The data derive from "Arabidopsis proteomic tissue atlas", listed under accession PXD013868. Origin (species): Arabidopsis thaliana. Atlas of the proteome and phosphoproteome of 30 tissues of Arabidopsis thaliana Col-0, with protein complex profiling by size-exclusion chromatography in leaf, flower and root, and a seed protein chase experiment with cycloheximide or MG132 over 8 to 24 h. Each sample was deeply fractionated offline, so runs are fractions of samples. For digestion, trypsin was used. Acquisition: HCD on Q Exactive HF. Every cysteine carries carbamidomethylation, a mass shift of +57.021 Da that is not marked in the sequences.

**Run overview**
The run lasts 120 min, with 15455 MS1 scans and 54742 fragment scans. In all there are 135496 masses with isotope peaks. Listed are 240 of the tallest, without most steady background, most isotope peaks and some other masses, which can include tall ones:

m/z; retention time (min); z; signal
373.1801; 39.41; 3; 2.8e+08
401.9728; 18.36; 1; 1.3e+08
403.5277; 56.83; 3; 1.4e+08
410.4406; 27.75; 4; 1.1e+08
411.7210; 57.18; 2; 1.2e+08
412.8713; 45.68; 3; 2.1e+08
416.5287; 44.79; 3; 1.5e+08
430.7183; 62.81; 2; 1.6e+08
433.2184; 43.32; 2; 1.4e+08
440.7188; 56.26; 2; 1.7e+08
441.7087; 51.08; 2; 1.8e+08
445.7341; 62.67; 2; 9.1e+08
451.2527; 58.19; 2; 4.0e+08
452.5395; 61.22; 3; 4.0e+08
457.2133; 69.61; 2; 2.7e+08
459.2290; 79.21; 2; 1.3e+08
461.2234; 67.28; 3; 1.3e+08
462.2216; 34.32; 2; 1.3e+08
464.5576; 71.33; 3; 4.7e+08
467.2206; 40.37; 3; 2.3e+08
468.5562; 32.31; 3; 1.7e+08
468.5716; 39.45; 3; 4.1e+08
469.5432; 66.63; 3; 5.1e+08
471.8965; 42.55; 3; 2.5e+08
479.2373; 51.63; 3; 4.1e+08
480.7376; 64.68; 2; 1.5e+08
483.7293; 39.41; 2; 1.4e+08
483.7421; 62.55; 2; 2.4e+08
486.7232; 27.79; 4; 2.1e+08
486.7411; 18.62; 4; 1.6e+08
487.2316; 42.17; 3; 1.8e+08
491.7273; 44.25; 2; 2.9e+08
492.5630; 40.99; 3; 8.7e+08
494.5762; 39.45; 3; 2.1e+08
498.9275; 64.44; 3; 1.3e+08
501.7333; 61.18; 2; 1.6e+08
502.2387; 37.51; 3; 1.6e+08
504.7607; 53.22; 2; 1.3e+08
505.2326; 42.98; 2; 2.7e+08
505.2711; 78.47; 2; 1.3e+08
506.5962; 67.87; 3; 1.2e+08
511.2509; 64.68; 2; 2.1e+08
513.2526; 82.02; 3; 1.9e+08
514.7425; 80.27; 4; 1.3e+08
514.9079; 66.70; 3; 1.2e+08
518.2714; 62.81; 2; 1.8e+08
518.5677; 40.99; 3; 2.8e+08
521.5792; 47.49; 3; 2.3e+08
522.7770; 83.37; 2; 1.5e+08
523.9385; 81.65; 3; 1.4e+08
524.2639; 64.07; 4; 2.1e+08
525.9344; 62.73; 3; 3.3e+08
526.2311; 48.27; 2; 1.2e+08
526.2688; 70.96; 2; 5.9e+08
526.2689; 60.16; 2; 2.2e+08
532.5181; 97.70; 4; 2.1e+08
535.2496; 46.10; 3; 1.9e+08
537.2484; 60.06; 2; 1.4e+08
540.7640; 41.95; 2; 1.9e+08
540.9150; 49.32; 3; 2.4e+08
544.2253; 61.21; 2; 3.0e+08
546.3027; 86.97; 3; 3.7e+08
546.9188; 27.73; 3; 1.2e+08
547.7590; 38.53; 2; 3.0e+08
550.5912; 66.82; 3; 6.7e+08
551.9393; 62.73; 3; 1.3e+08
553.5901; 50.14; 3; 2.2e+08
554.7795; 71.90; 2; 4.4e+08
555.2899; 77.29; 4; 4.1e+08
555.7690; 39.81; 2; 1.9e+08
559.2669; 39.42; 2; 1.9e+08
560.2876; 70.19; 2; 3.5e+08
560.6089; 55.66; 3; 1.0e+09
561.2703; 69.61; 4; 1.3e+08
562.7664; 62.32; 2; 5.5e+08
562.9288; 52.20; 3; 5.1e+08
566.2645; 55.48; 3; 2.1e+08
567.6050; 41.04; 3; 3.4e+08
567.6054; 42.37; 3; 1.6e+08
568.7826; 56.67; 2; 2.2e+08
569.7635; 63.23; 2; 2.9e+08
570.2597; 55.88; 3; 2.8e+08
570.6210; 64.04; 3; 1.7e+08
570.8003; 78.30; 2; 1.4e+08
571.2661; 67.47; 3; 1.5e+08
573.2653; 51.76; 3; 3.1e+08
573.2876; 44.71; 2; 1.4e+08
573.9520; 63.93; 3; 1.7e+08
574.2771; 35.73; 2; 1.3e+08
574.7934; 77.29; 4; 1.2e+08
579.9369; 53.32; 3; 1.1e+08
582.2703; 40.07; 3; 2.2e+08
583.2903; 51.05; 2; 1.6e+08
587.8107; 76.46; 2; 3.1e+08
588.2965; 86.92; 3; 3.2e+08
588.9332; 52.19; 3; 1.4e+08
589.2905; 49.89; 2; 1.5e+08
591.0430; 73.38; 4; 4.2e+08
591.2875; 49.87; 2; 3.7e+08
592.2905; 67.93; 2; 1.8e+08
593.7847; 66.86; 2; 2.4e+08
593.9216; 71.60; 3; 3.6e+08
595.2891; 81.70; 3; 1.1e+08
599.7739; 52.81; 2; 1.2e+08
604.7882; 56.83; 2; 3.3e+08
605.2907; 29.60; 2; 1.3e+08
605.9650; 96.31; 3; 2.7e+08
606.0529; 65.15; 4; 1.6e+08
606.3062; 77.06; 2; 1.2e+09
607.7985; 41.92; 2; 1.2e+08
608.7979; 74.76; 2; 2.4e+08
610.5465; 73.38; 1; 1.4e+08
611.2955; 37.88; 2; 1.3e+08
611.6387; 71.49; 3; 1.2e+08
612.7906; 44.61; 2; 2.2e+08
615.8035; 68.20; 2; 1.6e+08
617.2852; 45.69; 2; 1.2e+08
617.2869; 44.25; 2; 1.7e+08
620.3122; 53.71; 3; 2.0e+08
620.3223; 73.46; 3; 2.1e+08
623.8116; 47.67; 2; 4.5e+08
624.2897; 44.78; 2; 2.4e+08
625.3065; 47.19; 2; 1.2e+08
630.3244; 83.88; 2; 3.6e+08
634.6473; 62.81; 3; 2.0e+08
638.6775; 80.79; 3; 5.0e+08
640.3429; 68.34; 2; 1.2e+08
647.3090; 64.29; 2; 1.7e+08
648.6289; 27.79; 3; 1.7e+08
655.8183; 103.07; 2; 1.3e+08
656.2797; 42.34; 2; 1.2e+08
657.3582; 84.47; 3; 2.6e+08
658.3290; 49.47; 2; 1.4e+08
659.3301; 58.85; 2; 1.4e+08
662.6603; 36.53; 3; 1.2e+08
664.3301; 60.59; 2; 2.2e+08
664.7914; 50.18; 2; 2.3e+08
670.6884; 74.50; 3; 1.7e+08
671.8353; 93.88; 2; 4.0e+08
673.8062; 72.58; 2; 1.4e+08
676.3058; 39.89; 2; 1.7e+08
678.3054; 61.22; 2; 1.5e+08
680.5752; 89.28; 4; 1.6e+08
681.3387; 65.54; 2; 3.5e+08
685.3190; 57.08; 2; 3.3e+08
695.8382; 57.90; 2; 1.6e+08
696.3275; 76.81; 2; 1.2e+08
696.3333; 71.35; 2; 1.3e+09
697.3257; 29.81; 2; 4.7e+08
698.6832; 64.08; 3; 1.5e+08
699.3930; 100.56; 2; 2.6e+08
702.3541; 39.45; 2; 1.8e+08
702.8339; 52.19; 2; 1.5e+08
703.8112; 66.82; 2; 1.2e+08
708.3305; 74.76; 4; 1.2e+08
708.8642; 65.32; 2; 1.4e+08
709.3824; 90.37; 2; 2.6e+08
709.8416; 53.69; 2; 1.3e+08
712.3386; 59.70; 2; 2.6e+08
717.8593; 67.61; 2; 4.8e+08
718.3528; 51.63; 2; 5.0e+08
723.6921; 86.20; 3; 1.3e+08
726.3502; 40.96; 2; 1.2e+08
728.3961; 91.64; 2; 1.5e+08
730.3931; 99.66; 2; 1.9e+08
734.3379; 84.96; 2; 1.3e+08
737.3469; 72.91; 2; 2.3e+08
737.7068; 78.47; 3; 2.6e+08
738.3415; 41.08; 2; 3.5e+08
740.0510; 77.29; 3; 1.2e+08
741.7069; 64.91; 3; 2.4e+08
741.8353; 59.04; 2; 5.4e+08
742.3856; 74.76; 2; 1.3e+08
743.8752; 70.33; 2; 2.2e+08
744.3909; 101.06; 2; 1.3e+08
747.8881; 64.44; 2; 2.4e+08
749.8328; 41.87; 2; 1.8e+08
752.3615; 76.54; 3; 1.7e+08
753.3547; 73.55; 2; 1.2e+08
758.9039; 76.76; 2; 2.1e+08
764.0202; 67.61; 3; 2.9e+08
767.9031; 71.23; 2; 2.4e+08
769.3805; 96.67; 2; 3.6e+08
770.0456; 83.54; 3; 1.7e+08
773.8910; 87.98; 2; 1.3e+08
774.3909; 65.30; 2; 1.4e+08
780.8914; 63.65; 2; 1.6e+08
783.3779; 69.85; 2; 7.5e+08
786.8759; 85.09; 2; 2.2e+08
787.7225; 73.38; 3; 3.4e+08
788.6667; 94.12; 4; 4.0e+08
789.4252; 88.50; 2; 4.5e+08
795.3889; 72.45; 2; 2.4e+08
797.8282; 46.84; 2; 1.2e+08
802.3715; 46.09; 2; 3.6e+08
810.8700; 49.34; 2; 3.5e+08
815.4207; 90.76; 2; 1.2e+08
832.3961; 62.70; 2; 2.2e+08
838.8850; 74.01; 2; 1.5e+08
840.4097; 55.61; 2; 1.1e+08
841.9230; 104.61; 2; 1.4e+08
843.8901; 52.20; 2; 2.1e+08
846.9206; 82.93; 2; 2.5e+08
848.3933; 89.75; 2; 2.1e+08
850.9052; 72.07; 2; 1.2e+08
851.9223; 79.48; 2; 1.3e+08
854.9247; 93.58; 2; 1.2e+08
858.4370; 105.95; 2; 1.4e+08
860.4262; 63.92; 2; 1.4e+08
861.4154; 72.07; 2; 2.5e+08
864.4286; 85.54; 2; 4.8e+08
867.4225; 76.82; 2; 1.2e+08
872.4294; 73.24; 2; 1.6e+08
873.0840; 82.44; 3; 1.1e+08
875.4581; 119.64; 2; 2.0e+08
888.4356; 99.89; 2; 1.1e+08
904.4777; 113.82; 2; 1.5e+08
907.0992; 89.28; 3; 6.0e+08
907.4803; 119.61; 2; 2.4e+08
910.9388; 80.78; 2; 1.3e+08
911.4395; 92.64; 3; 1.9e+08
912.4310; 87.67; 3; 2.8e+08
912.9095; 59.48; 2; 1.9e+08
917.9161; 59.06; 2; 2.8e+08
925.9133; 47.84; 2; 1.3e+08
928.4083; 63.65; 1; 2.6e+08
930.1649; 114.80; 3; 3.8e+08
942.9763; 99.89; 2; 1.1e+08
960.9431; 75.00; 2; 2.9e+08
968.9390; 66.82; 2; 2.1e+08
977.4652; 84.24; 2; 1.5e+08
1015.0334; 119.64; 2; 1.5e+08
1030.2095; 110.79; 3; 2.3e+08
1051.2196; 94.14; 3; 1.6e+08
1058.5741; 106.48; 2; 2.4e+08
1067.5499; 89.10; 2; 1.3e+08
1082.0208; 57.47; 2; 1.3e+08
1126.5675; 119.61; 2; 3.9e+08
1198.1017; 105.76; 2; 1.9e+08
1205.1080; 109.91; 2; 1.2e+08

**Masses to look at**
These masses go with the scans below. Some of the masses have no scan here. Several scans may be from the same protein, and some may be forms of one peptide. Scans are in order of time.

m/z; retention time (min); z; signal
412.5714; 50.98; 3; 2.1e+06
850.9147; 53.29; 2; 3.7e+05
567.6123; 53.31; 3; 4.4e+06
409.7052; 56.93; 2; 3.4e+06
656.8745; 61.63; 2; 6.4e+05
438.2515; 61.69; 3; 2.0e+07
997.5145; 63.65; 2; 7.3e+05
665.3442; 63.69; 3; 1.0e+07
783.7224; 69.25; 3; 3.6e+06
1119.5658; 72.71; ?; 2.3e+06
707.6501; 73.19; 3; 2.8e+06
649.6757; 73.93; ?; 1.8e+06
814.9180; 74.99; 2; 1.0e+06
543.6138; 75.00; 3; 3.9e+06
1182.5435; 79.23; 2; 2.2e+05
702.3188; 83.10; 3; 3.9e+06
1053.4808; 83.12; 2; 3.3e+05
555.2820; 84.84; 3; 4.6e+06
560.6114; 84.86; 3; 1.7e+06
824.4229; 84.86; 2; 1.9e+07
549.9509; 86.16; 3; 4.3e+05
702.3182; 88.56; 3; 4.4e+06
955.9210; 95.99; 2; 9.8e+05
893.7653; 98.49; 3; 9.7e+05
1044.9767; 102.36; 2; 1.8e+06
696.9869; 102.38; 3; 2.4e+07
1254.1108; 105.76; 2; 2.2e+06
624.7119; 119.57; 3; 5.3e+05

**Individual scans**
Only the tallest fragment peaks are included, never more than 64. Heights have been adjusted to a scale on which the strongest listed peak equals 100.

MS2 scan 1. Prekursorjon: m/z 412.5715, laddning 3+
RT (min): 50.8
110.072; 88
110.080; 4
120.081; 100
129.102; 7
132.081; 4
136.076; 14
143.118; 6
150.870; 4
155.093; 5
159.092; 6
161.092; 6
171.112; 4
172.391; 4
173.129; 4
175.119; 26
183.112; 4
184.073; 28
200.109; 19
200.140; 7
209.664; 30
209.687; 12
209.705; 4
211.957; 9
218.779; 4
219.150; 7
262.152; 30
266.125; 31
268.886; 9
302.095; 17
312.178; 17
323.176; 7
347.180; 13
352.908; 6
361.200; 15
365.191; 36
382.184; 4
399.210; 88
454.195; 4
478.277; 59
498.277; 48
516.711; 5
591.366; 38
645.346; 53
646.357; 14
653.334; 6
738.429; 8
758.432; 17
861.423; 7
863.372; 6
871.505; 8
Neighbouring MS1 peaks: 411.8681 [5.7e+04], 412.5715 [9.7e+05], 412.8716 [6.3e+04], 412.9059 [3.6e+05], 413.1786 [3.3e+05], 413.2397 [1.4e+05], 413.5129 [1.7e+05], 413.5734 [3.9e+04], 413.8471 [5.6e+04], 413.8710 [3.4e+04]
Ion assignments:
- 110.072: imm H
- 120.081: imm F
- 175.119: y1
- 200.109: y3^2
- 262.152: y2
- 266.125: b2
- 323.176: y5^2
- 347.180: b3-18
- 361.200: b6-17^2
- 365.191: b3
- 382.184: y3-17
- 399.210: y3
- 478.277: b4
- 498.277: y4
- 591.366: b5
- 645.346: y5
- 738.429: b6
- 758.432: y6
- 871.505: y7
Proposed peptide: HQVLIFVHSR (almost certain)
Protein: DExH-box ATP-dependent RNA helicase DExH12 (BRR2A, Q9SYP1) (or a close relative)

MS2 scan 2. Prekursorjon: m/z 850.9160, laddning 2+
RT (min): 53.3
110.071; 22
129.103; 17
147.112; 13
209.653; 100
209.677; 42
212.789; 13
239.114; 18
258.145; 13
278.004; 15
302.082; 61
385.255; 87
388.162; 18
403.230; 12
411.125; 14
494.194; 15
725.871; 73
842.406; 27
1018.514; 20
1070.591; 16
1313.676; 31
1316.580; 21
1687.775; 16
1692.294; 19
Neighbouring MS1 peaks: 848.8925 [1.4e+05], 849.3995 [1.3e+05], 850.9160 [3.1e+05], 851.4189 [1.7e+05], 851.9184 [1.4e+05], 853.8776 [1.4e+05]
Ion assignments:
- 110.071: imm H
- 385.255: y3
- 388.162: b3
- 725.871: y12^2
- 842.406: precursor-17^2
- 1070.591: y9
- 1313.676: y11
- 1316.580: b11
Proposed peptide: YSHDQSEQEIVPLR (highly likely)
Protein: SHH2 (AXX17_At3g19530, A0A178V9T0)

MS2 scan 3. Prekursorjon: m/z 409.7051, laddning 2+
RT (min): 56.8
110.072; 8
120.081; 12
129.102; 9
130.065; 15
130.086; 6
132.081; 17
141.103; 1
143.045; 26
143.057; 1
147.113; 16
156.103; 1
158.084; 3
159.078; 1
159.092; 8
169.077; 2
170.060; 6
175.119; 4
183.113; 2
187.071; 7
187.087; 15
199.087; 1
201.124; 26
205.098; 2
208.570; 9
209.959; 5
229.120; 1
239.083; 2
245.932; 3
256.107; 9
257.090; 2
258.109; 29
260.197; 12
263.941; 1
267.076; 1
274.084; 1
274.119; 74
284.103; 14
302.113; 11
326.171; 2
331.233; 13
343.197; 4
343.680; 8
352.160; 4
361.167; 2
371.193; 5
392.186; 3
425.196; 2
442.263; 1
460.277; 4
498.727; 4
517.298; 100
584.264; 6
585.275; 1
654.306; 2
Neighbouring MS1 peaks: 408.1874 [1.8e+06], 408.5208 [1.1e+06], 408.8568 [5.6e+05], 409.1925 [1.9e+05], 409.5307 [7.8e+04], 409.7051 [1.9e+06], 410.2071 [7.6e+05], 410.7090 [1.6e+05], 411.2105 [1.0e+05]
Ion assignments:
- 129.102: y1-18
- 130.086: y1-17
- 147.113: y1
- 159.078: int GE-28
- 159.092: imm W
- 187.071: int GE
- 258.109: int GEA
- 260.197: y2
- 274.119: a2
- 284.103: b2-18
- 302.113: b2
- 331.233: y3
- 343.680: y6-17^2
- 371.193: int GEAL
- 442.263: y4-18
- 460.277: y4
- 517.298: y5
Proposed peptide: DWGEALK (almost certain)
Protein: hypothetical protein (AT9943_LOCUS23186, A0A7G2FN03)

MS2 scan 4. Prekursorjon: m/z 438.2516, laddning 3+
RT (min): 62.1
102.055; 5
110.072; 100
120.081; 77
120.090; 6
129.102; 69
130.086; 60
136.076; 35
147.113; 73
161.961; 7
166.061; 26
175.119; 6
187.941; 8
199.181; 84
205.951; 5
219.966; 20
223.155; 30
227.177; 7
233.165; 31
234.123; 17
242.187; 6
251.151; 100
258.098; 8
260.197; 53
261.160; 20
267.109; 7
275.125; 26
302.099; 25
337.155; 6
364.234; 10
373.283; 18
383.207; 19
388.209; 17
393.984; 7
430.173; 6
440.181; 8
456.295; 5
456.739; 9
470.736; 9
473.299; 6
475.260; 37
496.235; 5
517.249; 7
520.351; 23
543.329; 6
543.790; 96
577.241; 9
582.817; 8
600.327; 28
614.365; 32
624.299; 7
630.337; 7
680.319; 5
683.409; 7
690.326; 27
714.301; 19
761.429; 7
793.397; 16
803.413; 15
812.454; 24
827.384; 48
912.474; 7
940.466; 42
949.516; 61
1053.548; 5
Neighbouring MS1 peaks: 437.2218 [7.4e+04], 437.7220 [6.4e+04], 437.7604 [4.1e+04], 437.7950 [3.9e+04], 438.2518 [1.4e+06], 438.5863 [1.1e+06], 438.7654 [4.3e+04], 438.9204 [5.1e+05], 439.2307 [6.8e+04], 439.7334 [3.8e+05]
Ion assignments:
- 102.055: imm E
- 110.072: imm H
- 120.081: imm F
- 129.102: y1-18
- 130.086: y1-17
- 136.076: imm Y
- 147.113: y1
- 199.181: a2
- 227.177: b2
- 233.165: int FL-28
- 242.187: y2-18
- 251.151: b4^2
- 260.197: y2
- 261.160: int FL
- 267.109: int HE
- 275.125: int HH
- 364.234: b3
- 373.283: y3
- 388.209: int LHH
- 430.173: int HEY
- 440.181: int EYF
- 470.736: b7^2
- 475.260: y7^2
- 517.249: int LHHE
- 520.351: y4
- 543.790: y8^2
- 577.241: int HEYF
- 600.327: y9^2
- 630.337: b5
- 683.409: y5
- 793.397: b6
- 812.454: y6
- 912.474: a7
- 940.466: b7
- 949.516: y7
- 1053.548: b8
Proposed peptide: ILHHEYFLLK (almost certain)
Protein: DExH-box ATP-dependent RNA helicase DExH12 (BRR2A, Q9SYP1)

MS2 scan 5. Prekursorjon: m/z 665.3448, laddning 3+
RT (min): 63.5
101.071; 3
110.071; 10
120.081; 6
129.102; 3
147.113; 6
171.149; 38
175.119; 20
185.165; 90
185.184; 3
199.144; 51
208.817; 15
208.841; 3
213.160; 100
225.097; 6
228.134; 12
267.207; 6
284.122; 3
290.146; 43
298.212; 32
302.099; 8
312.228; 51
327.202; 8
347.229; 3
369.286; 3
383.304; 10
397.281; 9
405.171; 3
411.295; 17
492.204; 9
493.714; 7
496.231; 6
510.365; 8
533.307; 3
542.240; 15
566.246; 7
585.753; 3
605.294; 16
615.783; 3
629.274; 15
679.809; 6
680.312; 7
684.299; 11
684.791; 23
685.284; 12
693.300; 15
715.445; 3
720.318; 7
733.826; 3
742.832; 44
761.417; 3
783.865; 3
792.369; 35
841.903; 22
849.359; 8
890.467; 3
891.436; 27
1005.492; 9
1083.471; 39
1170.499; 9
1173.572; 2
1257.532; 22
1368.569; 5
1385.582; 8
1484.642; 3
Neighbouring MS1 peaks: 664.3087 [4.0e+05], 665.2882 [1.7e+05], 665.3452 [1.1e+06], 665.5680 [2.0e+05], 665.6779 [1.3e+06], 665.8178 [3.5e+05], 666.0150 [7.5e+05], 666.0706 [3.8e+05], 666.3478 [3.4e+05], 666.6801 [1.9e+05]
Ion assignments:
- 101.071: imm Q
- 110.071: imm H
- 171.149: int VV-28
- 175.119: y1
- 185.165: a2
- 199.144: int VV
- 213.160: b2
- 228.134: int VQ
- 290.146: y2
- 298.212: int VVV
- 312.228: b3
- 327.202: int VVQ
- 383.304: a4
- 397.281: int VVVV
- 405.171: y3
- 411.295: b4
- 492.204: y4
- 493.714: y8^2
- 510.365: b5
- 542.240: y9^2
- 585.753: y10^2
- 605.294: y5
- 629.274: y11^2
- 684.299: y12-18^2
- 684.791: y12-17^2
- 693.300: y12^2
- 720.318: y6
- 733.826: y13-18^2
- 742.832: y13^2
- 792.369: y14^2
- 841.903: y15^2
- 849.359: y7
- 891.436: y16^2
- 1083.471: y9
- 1170.499: y10
- 1257.532: y11
- 1368.569: y12-17
- 1385.582: y12
Proposed peptide: LVVVVVQSSPHEDISDDR (almost certain)
Protein: hypothetical protein (AT9943_LOCUS23186, A0A7G2FN03)

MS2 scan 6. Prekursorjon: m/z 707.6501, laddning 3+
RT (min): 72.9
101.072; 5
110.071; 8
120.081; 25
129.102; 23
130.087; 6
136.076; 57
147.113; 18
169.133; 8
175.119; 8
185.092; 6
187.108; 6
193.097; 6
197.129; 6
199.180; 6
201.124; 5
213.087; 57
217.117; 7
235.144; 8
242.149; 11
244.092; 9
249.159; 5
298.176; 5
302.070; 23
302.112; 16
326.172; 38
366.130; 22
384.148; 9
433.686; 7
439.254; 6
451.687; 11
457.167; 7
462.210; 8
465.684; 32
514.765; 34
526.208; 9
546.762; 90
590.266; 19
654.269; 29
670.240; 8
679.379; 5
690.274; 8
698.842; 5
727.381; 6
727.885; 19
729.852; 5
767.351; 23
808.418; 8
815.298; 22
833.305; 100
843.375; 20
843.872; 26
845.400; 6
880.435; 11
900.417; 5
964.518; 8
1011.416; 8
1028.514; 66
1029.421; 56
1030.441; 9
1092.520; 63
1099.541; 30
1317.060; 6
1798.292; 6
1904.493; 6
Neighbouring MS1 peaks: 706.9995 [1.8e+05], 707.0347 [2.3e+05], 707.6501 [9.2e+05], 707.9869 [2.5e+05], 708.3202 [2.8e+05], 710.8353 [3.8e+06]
Ion assignments:
- 101.072: imm Q
- 110.071: imm H
- 136.076: imm Y
- 169.133: int PV-28
- 175.119: y1
- 185.092: int PD-28
- 197.129: int PV
- 213.087: int PD
- 242.149: int LQ
- 244.092: b2
- 326.172: int PDL
- 366.130: int SDY
- 439.254: int PDLL
- 457.167: b8-17^2
- 462.210: y4-64
- 465.684: b8^2
- 514.765: y9-64^2
- 526.208: y4
- 546.762: y9^2
- 654.269: y5
- 670.240: b6
- 767.351: y6
- 815.298: b7-18
- 833.305: b7
- 880.435: y7
- 1011.416: b9-18
- 1028.514: y9-64
- 1029.421: b9
- 1092.520: y9
Proposed peptide: ENSHSDYPVPDLLQM[+15.9949]M[+15.9949]GR (almost certain)
Protein: DExH-box ATP-dependent RNA helicase DExH12 (BRR2A, Q9SYP1)

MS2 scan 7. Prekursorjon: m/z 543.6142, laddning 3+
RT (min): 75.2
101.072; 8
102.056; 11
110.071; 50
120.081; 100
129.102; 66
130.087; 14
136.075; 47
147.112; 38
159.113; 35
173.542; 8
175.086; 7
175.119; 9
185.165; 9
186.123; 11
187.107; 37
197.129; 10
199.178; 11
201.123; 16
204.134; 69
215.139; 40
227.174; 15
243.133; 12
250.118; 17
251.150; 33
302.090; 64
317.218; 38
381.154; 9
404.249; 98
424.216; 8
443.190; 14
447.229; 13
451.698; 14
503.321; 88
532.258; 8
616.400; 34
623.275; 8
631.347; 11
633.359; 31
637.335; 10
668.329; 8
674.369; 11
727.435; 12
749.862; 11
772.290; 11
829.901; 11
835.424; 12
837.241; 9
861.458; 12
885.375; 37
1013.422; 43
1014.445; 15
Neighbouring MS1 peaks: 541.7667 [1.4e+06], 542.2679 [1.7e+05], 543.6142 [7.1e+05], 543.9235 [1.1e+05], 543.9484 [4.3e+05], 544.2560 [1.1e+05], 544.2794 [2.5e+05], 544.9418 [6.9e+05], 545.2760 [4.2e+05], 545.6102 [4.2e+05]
Ion assignments:
- 101.072: imm Q
- 102.056: imm E
- 110.071: imm H
- 120.081: imm F
- 129.102: y1-18
- 130.087: y1-17
- 147.112: y1
- 159.113: y3^2
- 186.123: y2-18
- 187.107: y2-17
- 201.123: int SI
- 204.134: y2
- 215.139: a2
- 243.133: b2
- 317.218: y3
- 404.249: y4
- 443.190: b7^2
- 503.321: y5
- 616.400: y6
- 623.275: b5
- 727.435: y7-17
- 749.862: y13-17^2
- 885.375: b7
- 1013.422: b8
Proposed peptide: IENHEFDQLVSIGK (almost certain)
Protein: DExH-box ATP-dependent RNA helicase DExH12 (BRR2A, Q9SYP1)

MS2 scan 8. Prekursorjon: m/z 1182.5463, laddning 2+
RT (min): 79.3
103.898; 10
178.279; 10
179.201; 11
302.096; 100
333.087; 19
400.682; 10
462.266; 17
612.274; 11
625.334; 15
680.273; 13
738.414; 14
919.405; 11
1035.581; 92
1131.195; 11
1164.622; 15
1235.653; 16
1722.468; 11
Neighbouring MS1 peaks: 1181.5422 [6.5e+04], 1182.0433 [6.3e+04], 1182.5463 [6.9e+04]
Ion assignments:
- 333.087: int CGD
- 462.266: y4
- 625.334: y5
- 680.273: b6
- 738.414: y6
- 1035.581: y9
- 1164.622: y10
- 1235.653: y11
Proposed peptide: LACGDYGN[+0.9840]GAM[+15.9949]AEPSLIYSTVR at M+2 (about even); alternatively LACGDYGNGAM[+15.9949]AEPSLIYSTVR at M+3 (about even)
The 1 Da shift has two readings: isotope or deamidation.
Protein: Phosphopantothenoylcysteine decarboxylase (HAL3A, Q9SWE5) (or a close relative)

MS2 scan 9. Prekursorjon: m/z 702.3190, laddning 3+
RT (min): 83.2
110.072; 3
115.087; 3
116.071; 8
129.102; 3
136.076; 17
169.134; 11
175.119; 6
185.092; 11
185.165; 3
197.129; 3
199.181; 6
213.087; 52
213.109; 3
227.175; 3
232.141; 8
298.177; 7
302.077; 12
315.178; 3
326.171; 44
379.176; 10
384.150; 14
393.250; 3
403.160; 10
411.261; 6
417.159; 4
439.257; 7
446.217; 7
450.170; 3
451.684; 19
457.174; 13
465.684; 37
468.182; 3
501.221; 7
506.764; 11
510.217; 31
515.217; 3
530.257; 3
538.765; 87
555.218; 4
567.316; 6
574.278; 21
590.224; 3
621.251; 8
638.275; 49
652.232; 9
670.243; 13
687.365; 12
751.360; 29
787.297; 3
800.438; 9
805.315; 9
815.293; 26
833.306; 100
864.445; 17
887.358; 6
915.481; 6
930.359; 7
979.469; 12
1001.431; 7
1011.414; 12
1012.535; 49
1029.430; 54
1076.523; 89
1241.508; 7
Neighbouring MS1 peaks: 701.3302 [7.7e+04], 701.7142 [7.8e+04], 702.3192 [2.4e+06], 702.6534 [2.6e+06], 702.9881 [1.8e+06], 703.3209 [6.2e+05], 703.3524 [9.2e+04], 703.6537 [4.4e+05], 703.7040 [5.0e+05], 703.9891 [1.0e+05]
Compared with scan 6, this peptide measures about 15.99 Da lighter. The peaks in common include that scan's b6, b7, b8^2, b9 and y1. Shifted by that mass: scan 6's y4 to 510.217, y5 to 638.275, y6 to 751.360, y7 to 864.445, y9 to 1076.523.
Ion assignments:
- 110.072: imm H
- 136.076: imm Y
- 169.134: int PV-28
- 175.119: y1
- 185.092: int PD-28
- 197.129: int PV
- 199.181: int LL-28
- 213.087: int PD
- 227.175: int LL
- 232.141: y2
- 315.178: y3-64
- 326.171: int PDL
- 379.176: y3
- 417.159: b7^2
- 439.257: int PDLL
- 446.217: y4-64
- 450.170: b4-18
- 457.174: b8-17^2
- 465.684: b8^2
- 468.182: b4
- 506.764: y9-64^2
- 510.217: y4
- 515.217: b9^2
- 530.257: y9-17^2
- 538.765: y9^2
- 555.218: b5
- 567.316: int PDLLQ
- 574.278: y5-64
- 638.275: y5
- 652.232: b6-18
- 670.243: b6
- 687.365: y6-64
- 751.360: y6
- 805.315: a7
- 815.293: b7-18
- 833.306: b7
- 864.445: y7
- 930.359: b8
- 979.469: y8
- 1001.431: a9
- 1011.414: b9-18
- 1029.430: b9
- 1076.523: y9
- 1241.508: b11
Proposed peptide: ENSHSDYPVPDLLQMM[+15.9949]GR (highly likely)
Protein: DExH-box ATP-dependent RNA helicase DExH12 (BRR2A, Q9SYP1)

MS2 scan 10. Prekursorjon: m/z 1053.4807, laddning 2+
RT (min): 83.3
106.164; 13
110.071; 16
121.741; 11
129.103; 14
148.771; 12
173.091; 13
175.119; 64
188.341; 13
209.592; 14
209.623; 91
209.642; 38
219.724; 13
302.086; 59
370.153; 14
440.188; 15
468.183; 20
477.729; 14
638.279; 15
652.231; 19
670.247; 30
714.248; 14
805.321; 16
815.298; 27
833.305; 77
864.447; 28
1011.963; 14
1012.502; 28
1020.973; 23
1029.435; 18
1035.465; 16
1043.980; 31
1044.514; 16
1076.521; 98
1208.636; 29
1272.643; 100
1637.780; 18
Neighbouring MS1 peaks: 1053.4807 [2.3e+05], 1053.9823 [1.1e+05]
Ion assignments:
- 110.071: imm H
- 175.119: y1
- 440.188: a4
- 468.183: b4
- 638.279: y5
- 652.231: b6-18
- 670.247: b6
- 815.298: b7-18
- 833.305: b7
- 864.447: y7
- 1020.973: precursor-64^2
- 1029.435: b9
- 1043.980: precursor-18^2
- 1076.521: y9
- 1272.643: y11
- 1637.780: y14
Proposed peptide: ENSHSDYPVPDLLQM[+15.9949]MGR at M+1 (about even); alternatively ENSHSDYPVPDLLQMM[+15.9949]GR at M+1 (less likely)
Positional isomers that this scan does not fully resolve.
Protein: DExH-box ATP-dependent RNA helicase DExH12 (BRR2A, Q9SYP1)

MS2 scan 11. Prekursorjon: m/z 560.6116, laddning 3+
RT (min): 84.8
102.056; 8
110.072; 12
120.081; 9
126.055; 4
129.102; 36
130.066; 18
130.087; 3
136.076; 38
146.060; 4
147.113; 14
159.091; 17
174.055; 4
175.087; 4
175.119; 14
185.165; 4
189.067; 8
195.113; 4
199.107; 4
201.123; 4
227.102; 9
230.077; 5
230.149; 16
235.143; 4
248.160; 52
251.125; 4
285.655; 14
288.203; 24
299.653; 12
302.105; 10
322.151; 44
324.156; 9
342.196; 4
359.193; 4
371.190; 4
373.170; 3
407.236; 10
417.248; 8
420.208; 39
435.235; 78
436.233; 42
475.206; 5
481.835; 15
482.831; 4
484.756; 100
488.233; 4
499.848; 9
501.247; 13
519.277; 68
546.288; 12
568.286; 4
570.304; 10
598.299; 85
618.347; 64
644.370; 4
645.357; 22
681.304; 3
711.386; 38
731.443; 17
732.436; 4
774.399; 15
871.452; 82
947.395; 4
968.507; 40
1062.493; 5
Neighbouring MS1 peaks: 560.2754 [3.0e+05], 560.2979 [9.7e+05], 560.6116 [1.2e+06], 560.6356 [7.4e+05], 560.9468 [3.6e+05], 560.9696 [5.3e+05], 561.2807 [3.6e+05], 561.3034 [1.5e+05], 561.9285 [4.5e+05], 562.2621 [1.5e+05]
Ion assignments:
- 102.056: imm E
- 129.102: y1-18
- 130.087: y1-17
- 147.113: y1
- 159.091: imm W
- 230.149: b2
- 248.160: y2
- 359.193: b3
- 371.190: int VVGD
- 373.170: int VGDT
- 420.208: y4
- 475.206: b7^2
- 488.233: b4
- 519.277: y5
- 568.286: y9^2
- 618.347: y6
- 1062.493: b8
Proposed peptide: TKEEGWW[+31.9898]LVVGDTK (about even); alternatively TKEEGW[+31.9898]WLVVGDTK (about even)
Positional isomers that this scan does not fully resolve.
Protein: DExH-box ATP-dependent RNA helicase DExH12 (BRR2A, Q9SYP1)

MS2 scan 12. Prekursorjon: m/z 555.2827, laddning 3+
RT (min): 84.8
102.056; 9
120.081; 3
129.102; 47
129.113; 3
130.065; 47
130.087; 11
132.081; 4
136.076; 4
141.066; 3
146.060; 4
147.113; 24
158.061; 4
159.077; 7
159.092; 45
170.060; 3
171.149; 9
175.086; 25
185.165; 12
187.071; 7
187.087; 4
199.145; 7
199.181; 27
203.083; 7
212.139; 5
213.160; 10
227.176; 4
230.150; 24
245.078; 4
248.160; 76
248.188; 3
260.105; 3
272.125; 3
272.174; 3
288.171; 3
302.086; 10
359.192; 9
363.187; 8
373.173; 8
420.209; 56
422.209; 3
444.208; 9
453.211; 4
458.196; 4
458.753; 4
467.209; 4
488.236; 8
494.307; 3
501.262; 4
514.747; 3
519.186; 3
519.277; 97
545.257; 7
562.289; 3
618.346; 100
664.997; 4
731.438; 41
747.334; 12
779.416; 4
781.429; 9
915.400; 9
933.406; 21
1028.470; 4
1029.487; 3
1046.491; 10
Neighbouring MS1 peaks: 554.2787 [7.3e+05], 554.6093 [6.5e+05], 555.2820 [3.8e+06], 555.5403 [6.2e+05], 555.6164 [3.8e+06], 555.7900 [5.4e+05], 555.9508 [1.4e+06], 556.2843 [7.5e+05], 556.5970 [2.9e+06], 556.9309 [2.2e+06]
Ion assignments:
- 102.056: imm E
- 129.102: y1-18
- 130.087: y1-17
- 147.113: y1
- 159.077: int EG-28
- 159.092: imm W
- 171.149: int VV-28
- 185.165: int LV-28
- 187.071: int EG
- 199.145: int VV
- 212.139: b2-18
- 213.160: int LV
- 230.150: b2
- 248.160: y2
- 260.105: int GW[+15.9949]
- 272.125: int VGD
- 359.192: b3
- 363.187: y3
- 373.173: int VGDT
- 420.209: y4
- 444.208: int KEEG
- 467.209: b7^2
- 488.236: b4
- 501.262: y5-18
- 514.747: b8-18^2
- 519.277: y5
- 545.257: b5
- 618.346: y6
- 747.334: b6
- 915.400: b7-18
- 933.406: b7
- 1046.491: b8
Proposed peptide: TKEEGW[+15.9949]WLVVGDTK (more likely than not)
Protein: DExH-box ATP-dependent RNA helicase DExH12 (BRR2A, Q9SYP1), if the peptide is right

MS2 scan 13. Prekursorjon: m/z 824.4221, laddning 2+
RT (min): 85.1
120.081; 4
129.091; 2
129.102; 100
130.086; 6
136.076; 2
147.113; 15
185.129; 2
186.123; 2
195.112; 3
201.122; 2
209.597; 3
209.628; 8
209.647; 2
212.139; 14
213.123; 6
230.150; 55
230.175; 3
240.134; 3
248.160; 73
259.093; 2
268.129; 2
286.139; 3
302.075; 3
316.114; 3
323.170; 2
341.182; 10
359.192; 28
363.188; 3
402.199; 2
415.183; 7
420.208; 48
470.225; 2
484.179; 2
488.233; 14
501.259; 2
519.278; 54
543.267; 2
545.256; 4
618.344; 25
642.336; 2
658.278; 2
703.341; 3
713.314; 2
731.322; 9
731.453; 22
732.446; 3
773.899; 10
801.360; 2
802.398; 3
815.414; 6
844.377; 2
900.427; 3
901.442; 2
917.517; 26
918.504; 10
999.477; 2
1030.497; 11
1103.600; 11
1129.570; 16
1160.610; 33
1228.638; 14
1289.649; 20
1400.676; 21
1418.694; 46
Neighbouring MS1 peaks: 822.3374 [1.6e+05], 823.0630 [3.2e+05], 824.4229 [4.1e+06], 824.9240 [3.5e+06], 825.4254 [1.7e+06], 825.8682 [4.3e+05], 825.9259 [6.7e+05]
Ion assignments:
- 129.102: y1-18
- 130.086: y1-17
- 147.113: y1
- 212.139: b2-18
- 213.123: b2-17
- 230.150: b2
- 248.160: y2
- 259.093: int EE
- 316.114: int EEG
- 341.182: b3-18
- 359.192: b3
- 363.188: y3
- 402.199: y4-18
- 420.208: y4
- 470.225: b4-18
- 488.233: b4
- 519.278: y5
- 545.256: b5
- 618.344: y6
- 773.899: y13^2
- 815.414: precursor-18^2
- 917.517: y8
- 1030.497: b8
- 1129.570: b9
- 1160.610: y10
- 1228.638: b10
- 1289.649: y11
- 1400.676: b12
- 1418.694: y12
Proposed peptide: TKEEGWWLVVGDTK (almost certain)
Protein: DExH-box ATP-dependent RNA helicase DExH12 (BRR2A, Q9SYP1)

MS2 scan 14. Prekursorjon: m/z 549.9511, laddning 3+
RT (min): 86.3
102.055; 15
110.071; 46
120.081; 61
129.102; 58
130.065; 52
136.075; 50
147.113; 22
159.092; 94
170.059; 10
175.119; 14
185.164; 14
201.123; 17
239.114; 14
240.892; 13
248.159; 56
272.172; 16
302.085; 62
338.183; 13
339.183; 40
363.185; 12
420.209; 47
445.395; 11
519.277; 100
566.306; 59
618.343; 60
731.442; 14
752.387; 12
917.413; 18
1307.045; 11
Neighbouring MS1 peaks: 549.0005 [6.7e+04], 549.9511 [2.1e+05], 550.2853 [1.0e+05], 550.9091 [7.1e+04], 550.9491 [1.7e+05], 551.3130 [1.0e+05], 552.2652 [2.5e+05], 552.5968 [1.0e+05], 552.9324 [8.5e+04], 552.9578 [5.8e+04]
Same neutral mass as scan 13, in a different charge state. Recurring here: scan 13's y1, y2, y3, y4, y5 and y6.
Ion assignments:
- 102.055: imm E
- 129.102: y1-18
- 147.113: y1
- 159.092: imm W
- 248.159: y2
- 363.185: y3
- 420.209: y4
- 519.277: y5
- 618.343: y6
- 917.413: b7
Proposed peptide: TKEEGWWLVVGDTK (almost certain)
Protein: DExH-box ATP-dependent RNA helicase DExH12 (BRR2A, Q9SYP1)

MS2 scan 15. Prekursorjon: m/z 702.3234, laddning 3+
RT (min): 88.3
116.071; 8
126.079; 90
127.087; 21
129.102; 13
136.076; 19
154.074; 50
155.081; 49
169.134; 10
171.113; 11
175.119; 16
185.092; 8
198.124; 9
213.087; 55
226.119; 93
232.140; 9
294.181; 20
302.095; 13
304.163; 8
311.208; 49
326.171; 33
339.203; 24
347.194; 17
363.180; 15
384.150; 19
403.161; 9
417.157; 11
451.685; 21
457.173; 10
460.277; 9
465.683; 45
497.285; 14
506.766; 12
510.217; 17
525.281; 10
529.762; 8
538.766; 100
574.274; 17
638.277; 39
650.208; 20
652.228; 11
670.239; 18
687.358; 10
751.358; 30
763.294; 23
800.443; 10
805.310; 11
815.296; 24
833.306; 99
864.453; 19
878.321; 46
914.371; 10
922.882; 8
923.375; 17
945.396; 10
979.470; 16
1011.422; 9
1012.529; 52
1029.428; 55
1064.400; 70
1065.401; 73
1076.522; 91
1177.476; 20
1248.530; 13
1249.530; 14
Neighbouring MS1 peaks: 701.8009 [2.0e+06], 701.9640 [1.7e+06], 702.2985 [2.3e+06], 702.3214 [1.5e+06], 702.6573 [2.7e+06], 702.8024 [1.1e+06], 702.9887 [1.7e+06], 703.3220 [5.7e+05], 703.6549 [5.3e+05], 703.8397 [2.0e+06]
Same precursor as scan 9, but 5 min later. A modification may sit on another residue here, which would move the fragments between the two sites. The peaks in common include that scan's y1, y2, y4, y5, y6, y8, y9 and y9^2.
Ion assignments:
- 136.076: imm Y
- 175.119: y1
- 232.140: y2
- 294.181: int PVP
- 326.171: int PDL
- 363.180: y3
- 417.157: b7^2
- 457.173: b8-17^2
- 465.683: b8^2
- 506.766: y9-64^2
- 510.217: y4
- 529.762: y9-18^2
- 538.766: y9^2
- 574.274: y5-64
- 638.277: y5
- 652.228: b6-18
- 670.239: b6
- 687.358: y6-64
- 751.358: y6
- 800.443: y7-64
- 805.310: a7
- 815.296: b7-18
- 833.306: b7
- 979.470: y8
- 1011.422: b9-18
- 1012.529: y9-64
- 1029.428: b9
- 1076.522: y9
Proposed peptide: ENSHSDYPVPDLLQM[+15.9949]MGR (highly likely); alternatively ENSHSDYPVPDLLQMM[+15.9949]GR (less likely)
Positional isomers that this scan does not fully resolve.
Protein: DExH-box ATP-dependent RNA helicase DExH12 (BRR2A, Q9SYP1)

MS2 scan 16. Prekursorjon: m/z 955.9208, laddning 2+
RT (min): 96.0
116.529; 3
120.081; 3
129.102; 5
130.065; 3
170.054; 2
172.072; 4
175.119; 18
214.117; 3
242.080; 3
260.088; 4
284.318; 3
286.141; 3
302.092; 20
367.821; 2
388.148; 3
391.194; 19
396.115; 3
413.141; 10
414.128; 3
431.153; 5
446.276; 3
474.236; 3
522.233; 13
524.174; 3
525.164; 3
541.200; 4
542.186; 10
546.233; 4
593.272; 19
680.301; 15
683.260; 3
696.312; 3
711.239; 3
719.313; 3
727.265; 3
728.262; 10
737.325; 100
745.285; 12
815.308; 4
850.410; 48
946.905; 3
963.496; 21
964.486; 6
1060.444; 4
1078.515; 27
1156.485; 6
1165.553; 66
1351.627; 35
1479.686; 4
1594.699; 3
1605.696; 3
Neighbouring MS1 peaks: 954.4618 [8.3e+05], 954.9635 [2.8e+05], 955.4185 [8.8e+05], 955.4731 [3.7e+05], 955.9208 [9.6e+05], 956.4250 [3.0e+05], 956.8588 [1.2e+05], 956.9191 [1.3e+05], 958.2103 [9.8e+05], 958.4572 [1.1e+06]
Ion assignments:
- 172.072: b2
- 175.119: y1
- 242.080: b3-17
- 260.088: int SGD
- 388.148: int SGDQ
- 391.194: y3
- 413.141: b5-18
- 414.128: b5-17
- 431.153: b5
- 522.233: y4
- 541.200: b6-18
- 542.186: b6-17
- 593.272: y5
- 680.301: y6
- 719.313: y7-18
- 728.262: b7-17
- 737.325: y7
- 745.285: b7
- 815.308: b8-17
- 850.410: y8
- 946.905: precursor-17^2
- 963.496: y9
- 1060.444: b10
- 1078.515: y10
- 1156.485: b11-17
- 1165.553: y11
- 1351.627: y12
- 1479.686: y13
- 1594.699: y14
Proposed peptide: GNSGDQWSDLLGSAMSER at M+1 (almost certain)
Protein: Acid phosphatase-like protein (F13M23.290, Q9SW12)

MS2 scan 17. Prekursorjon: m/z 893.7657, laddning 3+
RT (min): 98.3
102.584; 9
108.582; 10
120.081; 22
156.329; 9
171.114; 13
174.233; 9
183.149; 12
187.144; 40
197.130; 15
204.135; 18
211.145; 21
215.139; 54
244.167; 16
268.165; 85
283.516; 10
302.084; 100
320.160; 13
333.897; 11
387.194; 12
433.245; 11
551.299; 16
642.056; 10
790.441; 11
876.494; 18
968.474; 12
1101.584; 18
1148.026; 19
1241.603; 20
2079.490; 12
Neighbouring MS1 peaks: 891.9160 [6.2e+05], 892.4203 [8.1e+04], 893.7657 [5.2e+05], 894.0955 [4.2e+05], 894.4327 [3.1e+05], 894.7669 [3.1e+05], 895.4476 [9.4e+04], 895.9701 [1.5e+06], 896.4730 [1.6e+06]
Ion assignments:
- 120.081: imm F
- 171.114: int AV
- 187.144: a2
- 197.130: b2-18
- 204.135: y2
- 215.139: b2
- 268.165: b3-18
- 551.299: y10^2
- 876.494: y8
- 1101.584: y10
- 1148.026: y20^2
Proposed peptide: LTAVDLM[+15.9949]AYSHMDNPQSPDFLLGK (less likely); alternatively LTAVDLMAYSHM[+15.9949]DNPQSPDFLLGK (less likely)
Positional isomers that this scan does not fully resolve.
Protein: DExH-box ATP-dependent RNA helicase DExH12 (BRR2A, Q9SYP1), if the peptide is right

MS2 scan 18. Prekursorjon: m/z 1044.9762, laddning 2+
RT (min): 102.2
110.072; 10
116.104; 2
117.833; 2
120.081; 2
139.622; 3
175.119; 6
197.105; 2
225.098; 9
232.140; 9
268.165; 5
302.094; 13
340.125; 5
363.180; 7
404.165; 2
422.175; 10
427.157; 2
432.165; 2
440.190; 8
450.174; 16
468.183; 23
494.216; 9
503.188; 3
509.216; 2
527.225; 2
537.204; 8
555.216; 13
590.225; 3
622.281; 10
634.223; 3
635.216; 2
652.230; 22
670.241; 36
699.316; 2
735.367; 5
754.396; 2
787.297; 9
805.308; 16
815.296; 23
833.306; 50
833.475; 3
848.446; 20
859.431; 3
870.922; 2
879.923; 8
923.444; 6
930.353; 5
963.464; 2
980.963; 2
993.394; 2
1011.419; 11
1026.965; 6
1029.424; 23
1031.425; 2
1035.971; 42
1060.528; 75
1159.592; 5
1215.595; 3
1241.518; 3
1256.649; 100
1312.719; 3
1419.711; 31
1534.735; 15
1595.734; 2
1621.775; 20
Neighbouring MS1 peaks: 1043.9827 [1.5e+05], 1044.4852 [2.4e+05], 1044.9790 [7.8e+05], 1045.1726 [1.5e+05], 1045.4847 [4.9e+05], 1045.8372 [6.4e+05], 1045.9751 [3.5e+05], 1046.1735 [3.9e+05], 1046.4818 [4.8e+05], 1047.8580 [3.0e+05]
Against scan 9, this peptide measures about 16.00 Da lighter. The peaks in common include that scan's b5, b6, b7, b8, b9, b11, y1 and y2. Shifted by that mass: that scan's y3 to 363.180, y4 to 494.216, y5 to 622.281, y6 to 735.367, y7 to 848.446.
Ion assignments:
- 110.072: imm H
- 175.119: y1
- 197.105: int SH-28
- 225.098: int SH
- 232.140: y2
- 340.125: int HSD
- 363.180: y3
- 427.157: int SHSD
- 440.190: a4
- 450.174: b4-18
- 468.183: b4
- 494.216: y4
- 503.188: int HSDY
- 537.204: b5-18
- 555.216: b5
- 622.281: y5
- 652.230: b6-18
- 670.241: b6
- 735.367: y6
- 805.308: a7
- 815.296: b7-18
- 833.306: b7
- 848.446: y7
- 870.922: y15-18^2
- 879.923: y15^2
- 923.444: y16^2
- 930.353: b8
- 963.464: y8
- 1011.419: b9-18
- 1029.424: b9
- 1035.971: precursor-18^2
- 1060.528: y9
- 1159.592: y10
- 1241.518: b11
- 1256.649: y11
- 1419.711: y12
- 1534.735: y13
- 1595.734: b14
- 1621.775: y14
Proposed peptide: ENSHSDYPVPDLLQMMGR (almost certain)
Protein: DExH-box ATP-dependent RNA helicase DExH12 (BRR2A, Q9SYP1)

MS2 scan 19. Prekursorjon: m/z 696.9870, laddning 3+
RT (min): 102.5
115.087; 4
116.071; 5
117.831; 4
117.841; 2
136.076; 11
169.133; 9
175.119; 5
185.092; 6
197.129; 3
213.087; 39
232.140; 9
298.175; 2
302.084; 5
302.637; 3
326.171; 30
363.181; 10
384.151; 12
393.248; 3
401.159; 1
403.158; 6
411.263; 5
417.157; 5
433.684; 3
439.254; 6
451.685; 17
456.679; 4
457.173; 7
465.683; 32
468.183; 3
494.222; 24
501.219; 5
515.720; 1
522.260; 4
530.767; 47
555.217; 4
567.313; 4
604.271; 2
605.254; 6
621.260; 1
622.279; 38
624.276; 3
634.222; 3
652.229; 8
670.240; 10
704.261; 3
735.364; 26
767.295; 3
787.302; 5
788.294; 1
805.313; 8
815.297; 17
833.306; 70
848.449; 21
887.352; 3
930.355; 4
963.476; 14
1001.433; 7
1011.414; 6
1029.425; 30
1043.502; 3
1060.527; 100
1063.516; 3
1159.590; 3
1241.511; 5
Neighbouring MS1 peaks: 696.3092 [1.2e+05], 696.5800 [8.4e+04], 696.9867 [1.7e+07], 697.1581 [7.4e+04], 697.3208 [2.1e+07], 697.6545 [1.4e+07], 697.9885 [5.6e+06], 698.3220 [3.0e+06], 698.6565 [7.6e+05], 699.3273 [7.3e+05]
The same neutral mass as scan 18, in a different charge state and at about the same time. Shared peaks include scan 18's y3, y4, y5, y6, y7, y8, y9 and y10.
Ion assignments:
- 136.076: imm Y
- 169.133: int PV-28
- 175.119: y1
- 185.092: int PD-28
- 197.129: int PV
- 213.087: int PD
- 232.140: y2
- 326.171: int PDL
- 363.181: y3
- 417.157: b7^2
- 439.254: int PDLL
- 456.679: b8-18^2
- 457.173: b8-17^2
- 465.683: b8^2
- 468.183: b4
- 494.222: y4
- 522.260: y9-17^2
- 530.767: y9^2
- 555.217: b5
- 567.313: int PDLLQ
- 605.254: y5-17
- 621.260: b11^2
- 622.279: y5
- 652.229: b6-18
- 670.240: b6
- 735.364: y6
- 805.313: a7
- 815.297: b7-18
- 833.306: b7
- 848.449: y7
- 930.355: b8
- 963.476: y8
- 1001.433: a9
- 1011.414: b9-18
- 1029.425: b9
- 1043.502: y9-17
- 1060.527: y9
- 1159.590: y10
- 1241.511: b11
Proposed peptide: ENSHSDYPVPDLLQMMGR (almost certain)
Protein: DExH-box ATP-dependent RNA helicase DExH12 (BRR2A, Q9SYP1)

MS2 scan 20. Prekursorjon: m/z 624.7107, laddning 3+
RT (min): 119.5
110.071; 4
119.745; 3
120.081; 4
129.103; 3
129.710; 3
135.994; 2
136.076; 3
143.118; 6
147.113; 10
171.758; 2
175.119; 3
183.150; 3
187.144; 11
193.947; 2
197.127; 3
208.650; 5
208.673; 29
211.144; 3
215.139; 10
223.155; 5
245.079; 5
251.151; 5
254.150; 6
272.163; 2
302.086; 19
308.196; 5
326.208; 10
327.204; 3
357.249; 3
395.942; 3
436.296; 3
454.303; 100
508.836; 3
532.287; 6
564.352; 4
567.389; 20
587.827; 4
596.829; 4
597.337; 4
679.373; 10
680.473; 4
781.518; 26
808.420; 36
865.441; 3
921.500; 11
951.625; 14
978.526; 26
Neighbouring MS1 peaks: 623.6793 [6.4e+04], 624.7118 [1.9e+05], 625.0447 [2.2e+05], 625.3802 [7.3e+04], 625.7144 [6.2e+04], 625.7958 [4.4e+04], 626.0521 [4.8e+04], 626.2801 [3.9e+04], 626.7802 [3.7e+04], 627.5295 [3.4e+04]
Ion assignments:
- 110.071: imm H
- 129.103: y1-18
- 147.113: y1
- 183.150: int IP-28
- 187.144: int IT-28
- 197.127: int IT-18
- 211.144: int IP
- 215.139: int IT
- 223.155: a2
- 245.079: int DE
- 251.151: b2
- 254.150: int GIT-18
- 272.163: int GIT
- 308.196: int IPP
- 357.249: y3
- 454.303: y4
- 564.352: b5
- 567.389: y5
- 587.827: b11-18^2
- 596.829: b11^2
- 679.373: b6
- 680.473: y6
- 781.518: y7
- 808.420: b7
- 921.500: b8
- 951.625: y9
- 978.526: b9
Proposed peptide: HLLSLDELGITLIPPIK (almost certain)
Protein: Phosphopantothenoylcysteine decarboxylase (HAL3A, Q9SWE5)

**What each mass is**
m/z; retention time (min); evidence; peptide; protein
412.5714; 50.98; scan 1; HQVLIFVHSR; BRR2A (or a close relative)
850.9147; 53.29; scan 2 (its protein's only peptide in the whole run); YSHDQSEQEIVPLR; SHH2 (A0A178V9T0) (rests on one peptide)
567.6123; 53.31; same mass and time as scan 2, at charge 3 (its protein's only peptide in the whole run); YSHDQSEQEIVPLR; SHH2 (A0A178V9T0) (rests on one peptide)
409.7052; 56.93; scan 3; DWGEALK; hypothetical protein (A0A7G2FN03)
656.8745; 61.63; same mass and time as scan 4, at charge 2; ILHHEYFLLK; BRR2A
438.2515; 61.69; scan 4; ILHHEYFLLK; BRR2A
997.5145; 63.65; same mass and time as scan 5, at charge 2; LVVVVVQSSPHEDISDDR; hypothetical protein (A0A7G2FN03)
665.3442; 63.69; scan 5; LVVVVVQSSPHEDISDDR; hypothetical protein (A0A7G2FN03)
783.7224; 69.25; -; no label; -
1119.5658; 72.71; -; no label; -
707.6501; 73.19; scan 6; ENSHSDYPVPDLLQM[+15.9949]M[+15.9949]GR; BRR2A
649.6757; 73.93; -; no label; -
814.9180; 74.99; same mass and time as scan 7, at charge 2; IENHEFDQLVSIGK; BRR2A
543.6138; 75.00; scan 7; IENHEFDQLVSIGK; BRR2A
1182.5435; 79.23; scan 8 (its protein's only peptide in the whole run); LACGDYGN[+0.9840]GAM[+15.9949]AEPSLIYSTVR at M+2 (uncertain); HAL3A (or a close relative) (rests on one peptide)
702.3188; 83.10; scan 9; ENSHSDYPVPDLLQMM[+15.9949]GR; BRR2A
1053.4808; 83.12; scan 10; ENSHSDYPVPDLLQM[+15.9949]MGR at M+1 (site uncertain); BRR2A
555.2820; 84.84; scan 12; TKEEGW[+15.9949]WLVVGDTK (uncertain); BRR2A, if the peptide is right
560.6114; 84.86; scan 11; TKEEGWW[+31.9898]LVVGDTK (site uncertain); BRR2A
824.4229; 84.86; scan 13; TKEEGWWLVVGDTK; BRR2A
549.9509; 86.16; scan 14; TKEEGWWLVVGDTK; BRR2A
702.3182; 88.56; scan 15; ENSHSDYPVPDLLQM[+15.9949]MGR (site uncertain); BRR2A
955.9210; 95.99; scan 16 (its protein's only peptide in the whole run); GNSGDQWSDLLGSAMSER at M+1; F13M23.290 (rests on one peptide)
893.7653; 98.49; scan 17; LTAVDLM[+15.9949]AYSHMDNPQSPDFLLGK (only a guess); BRR2A, if the peptide is right
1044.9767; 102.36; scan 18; ENSHSDYPVPDLLQMMGR; BRR2A
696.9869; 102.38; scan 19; ENSHSDYPVPDLLQMMGR; BRR2A
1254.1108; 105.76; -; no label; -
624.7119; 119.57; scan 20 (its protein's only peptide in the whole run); HLLSLDELGITLIPPIK; HAL3A (rests on one peptide)

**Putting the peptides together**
- Scans 1, 4, 6, 7, 9, 10, 11, 13, 14, 15, 18 and 19: 5 peptides of DExH-box ATP-dependent RNA helicase DExH12 (BRR2A, Q9SYP1). These scans cover residues 172-185, 743-752, 1257-1266, 1700-1717 and 2092-2105 of its 2171 residues. 1 of the peptides could also come from a close relative. Scans 12 and 17 may belong here too.
- Scans 3 and 5: 2 peptides of hypothetical protein (AT9943_LOCUS23186, A0A7G2FN03). These scans cover residues 140-157 and 240-246 of its 1602 residues.
- Scans 8 and 20: 2 peptides of Phosphopantothenoylcysteine decarboxylase (HAL3A, Q9SWE5). These scans cover residues 154-170 and 173-194 of its 209 residues. 1 of the peptides could also come from a close relative.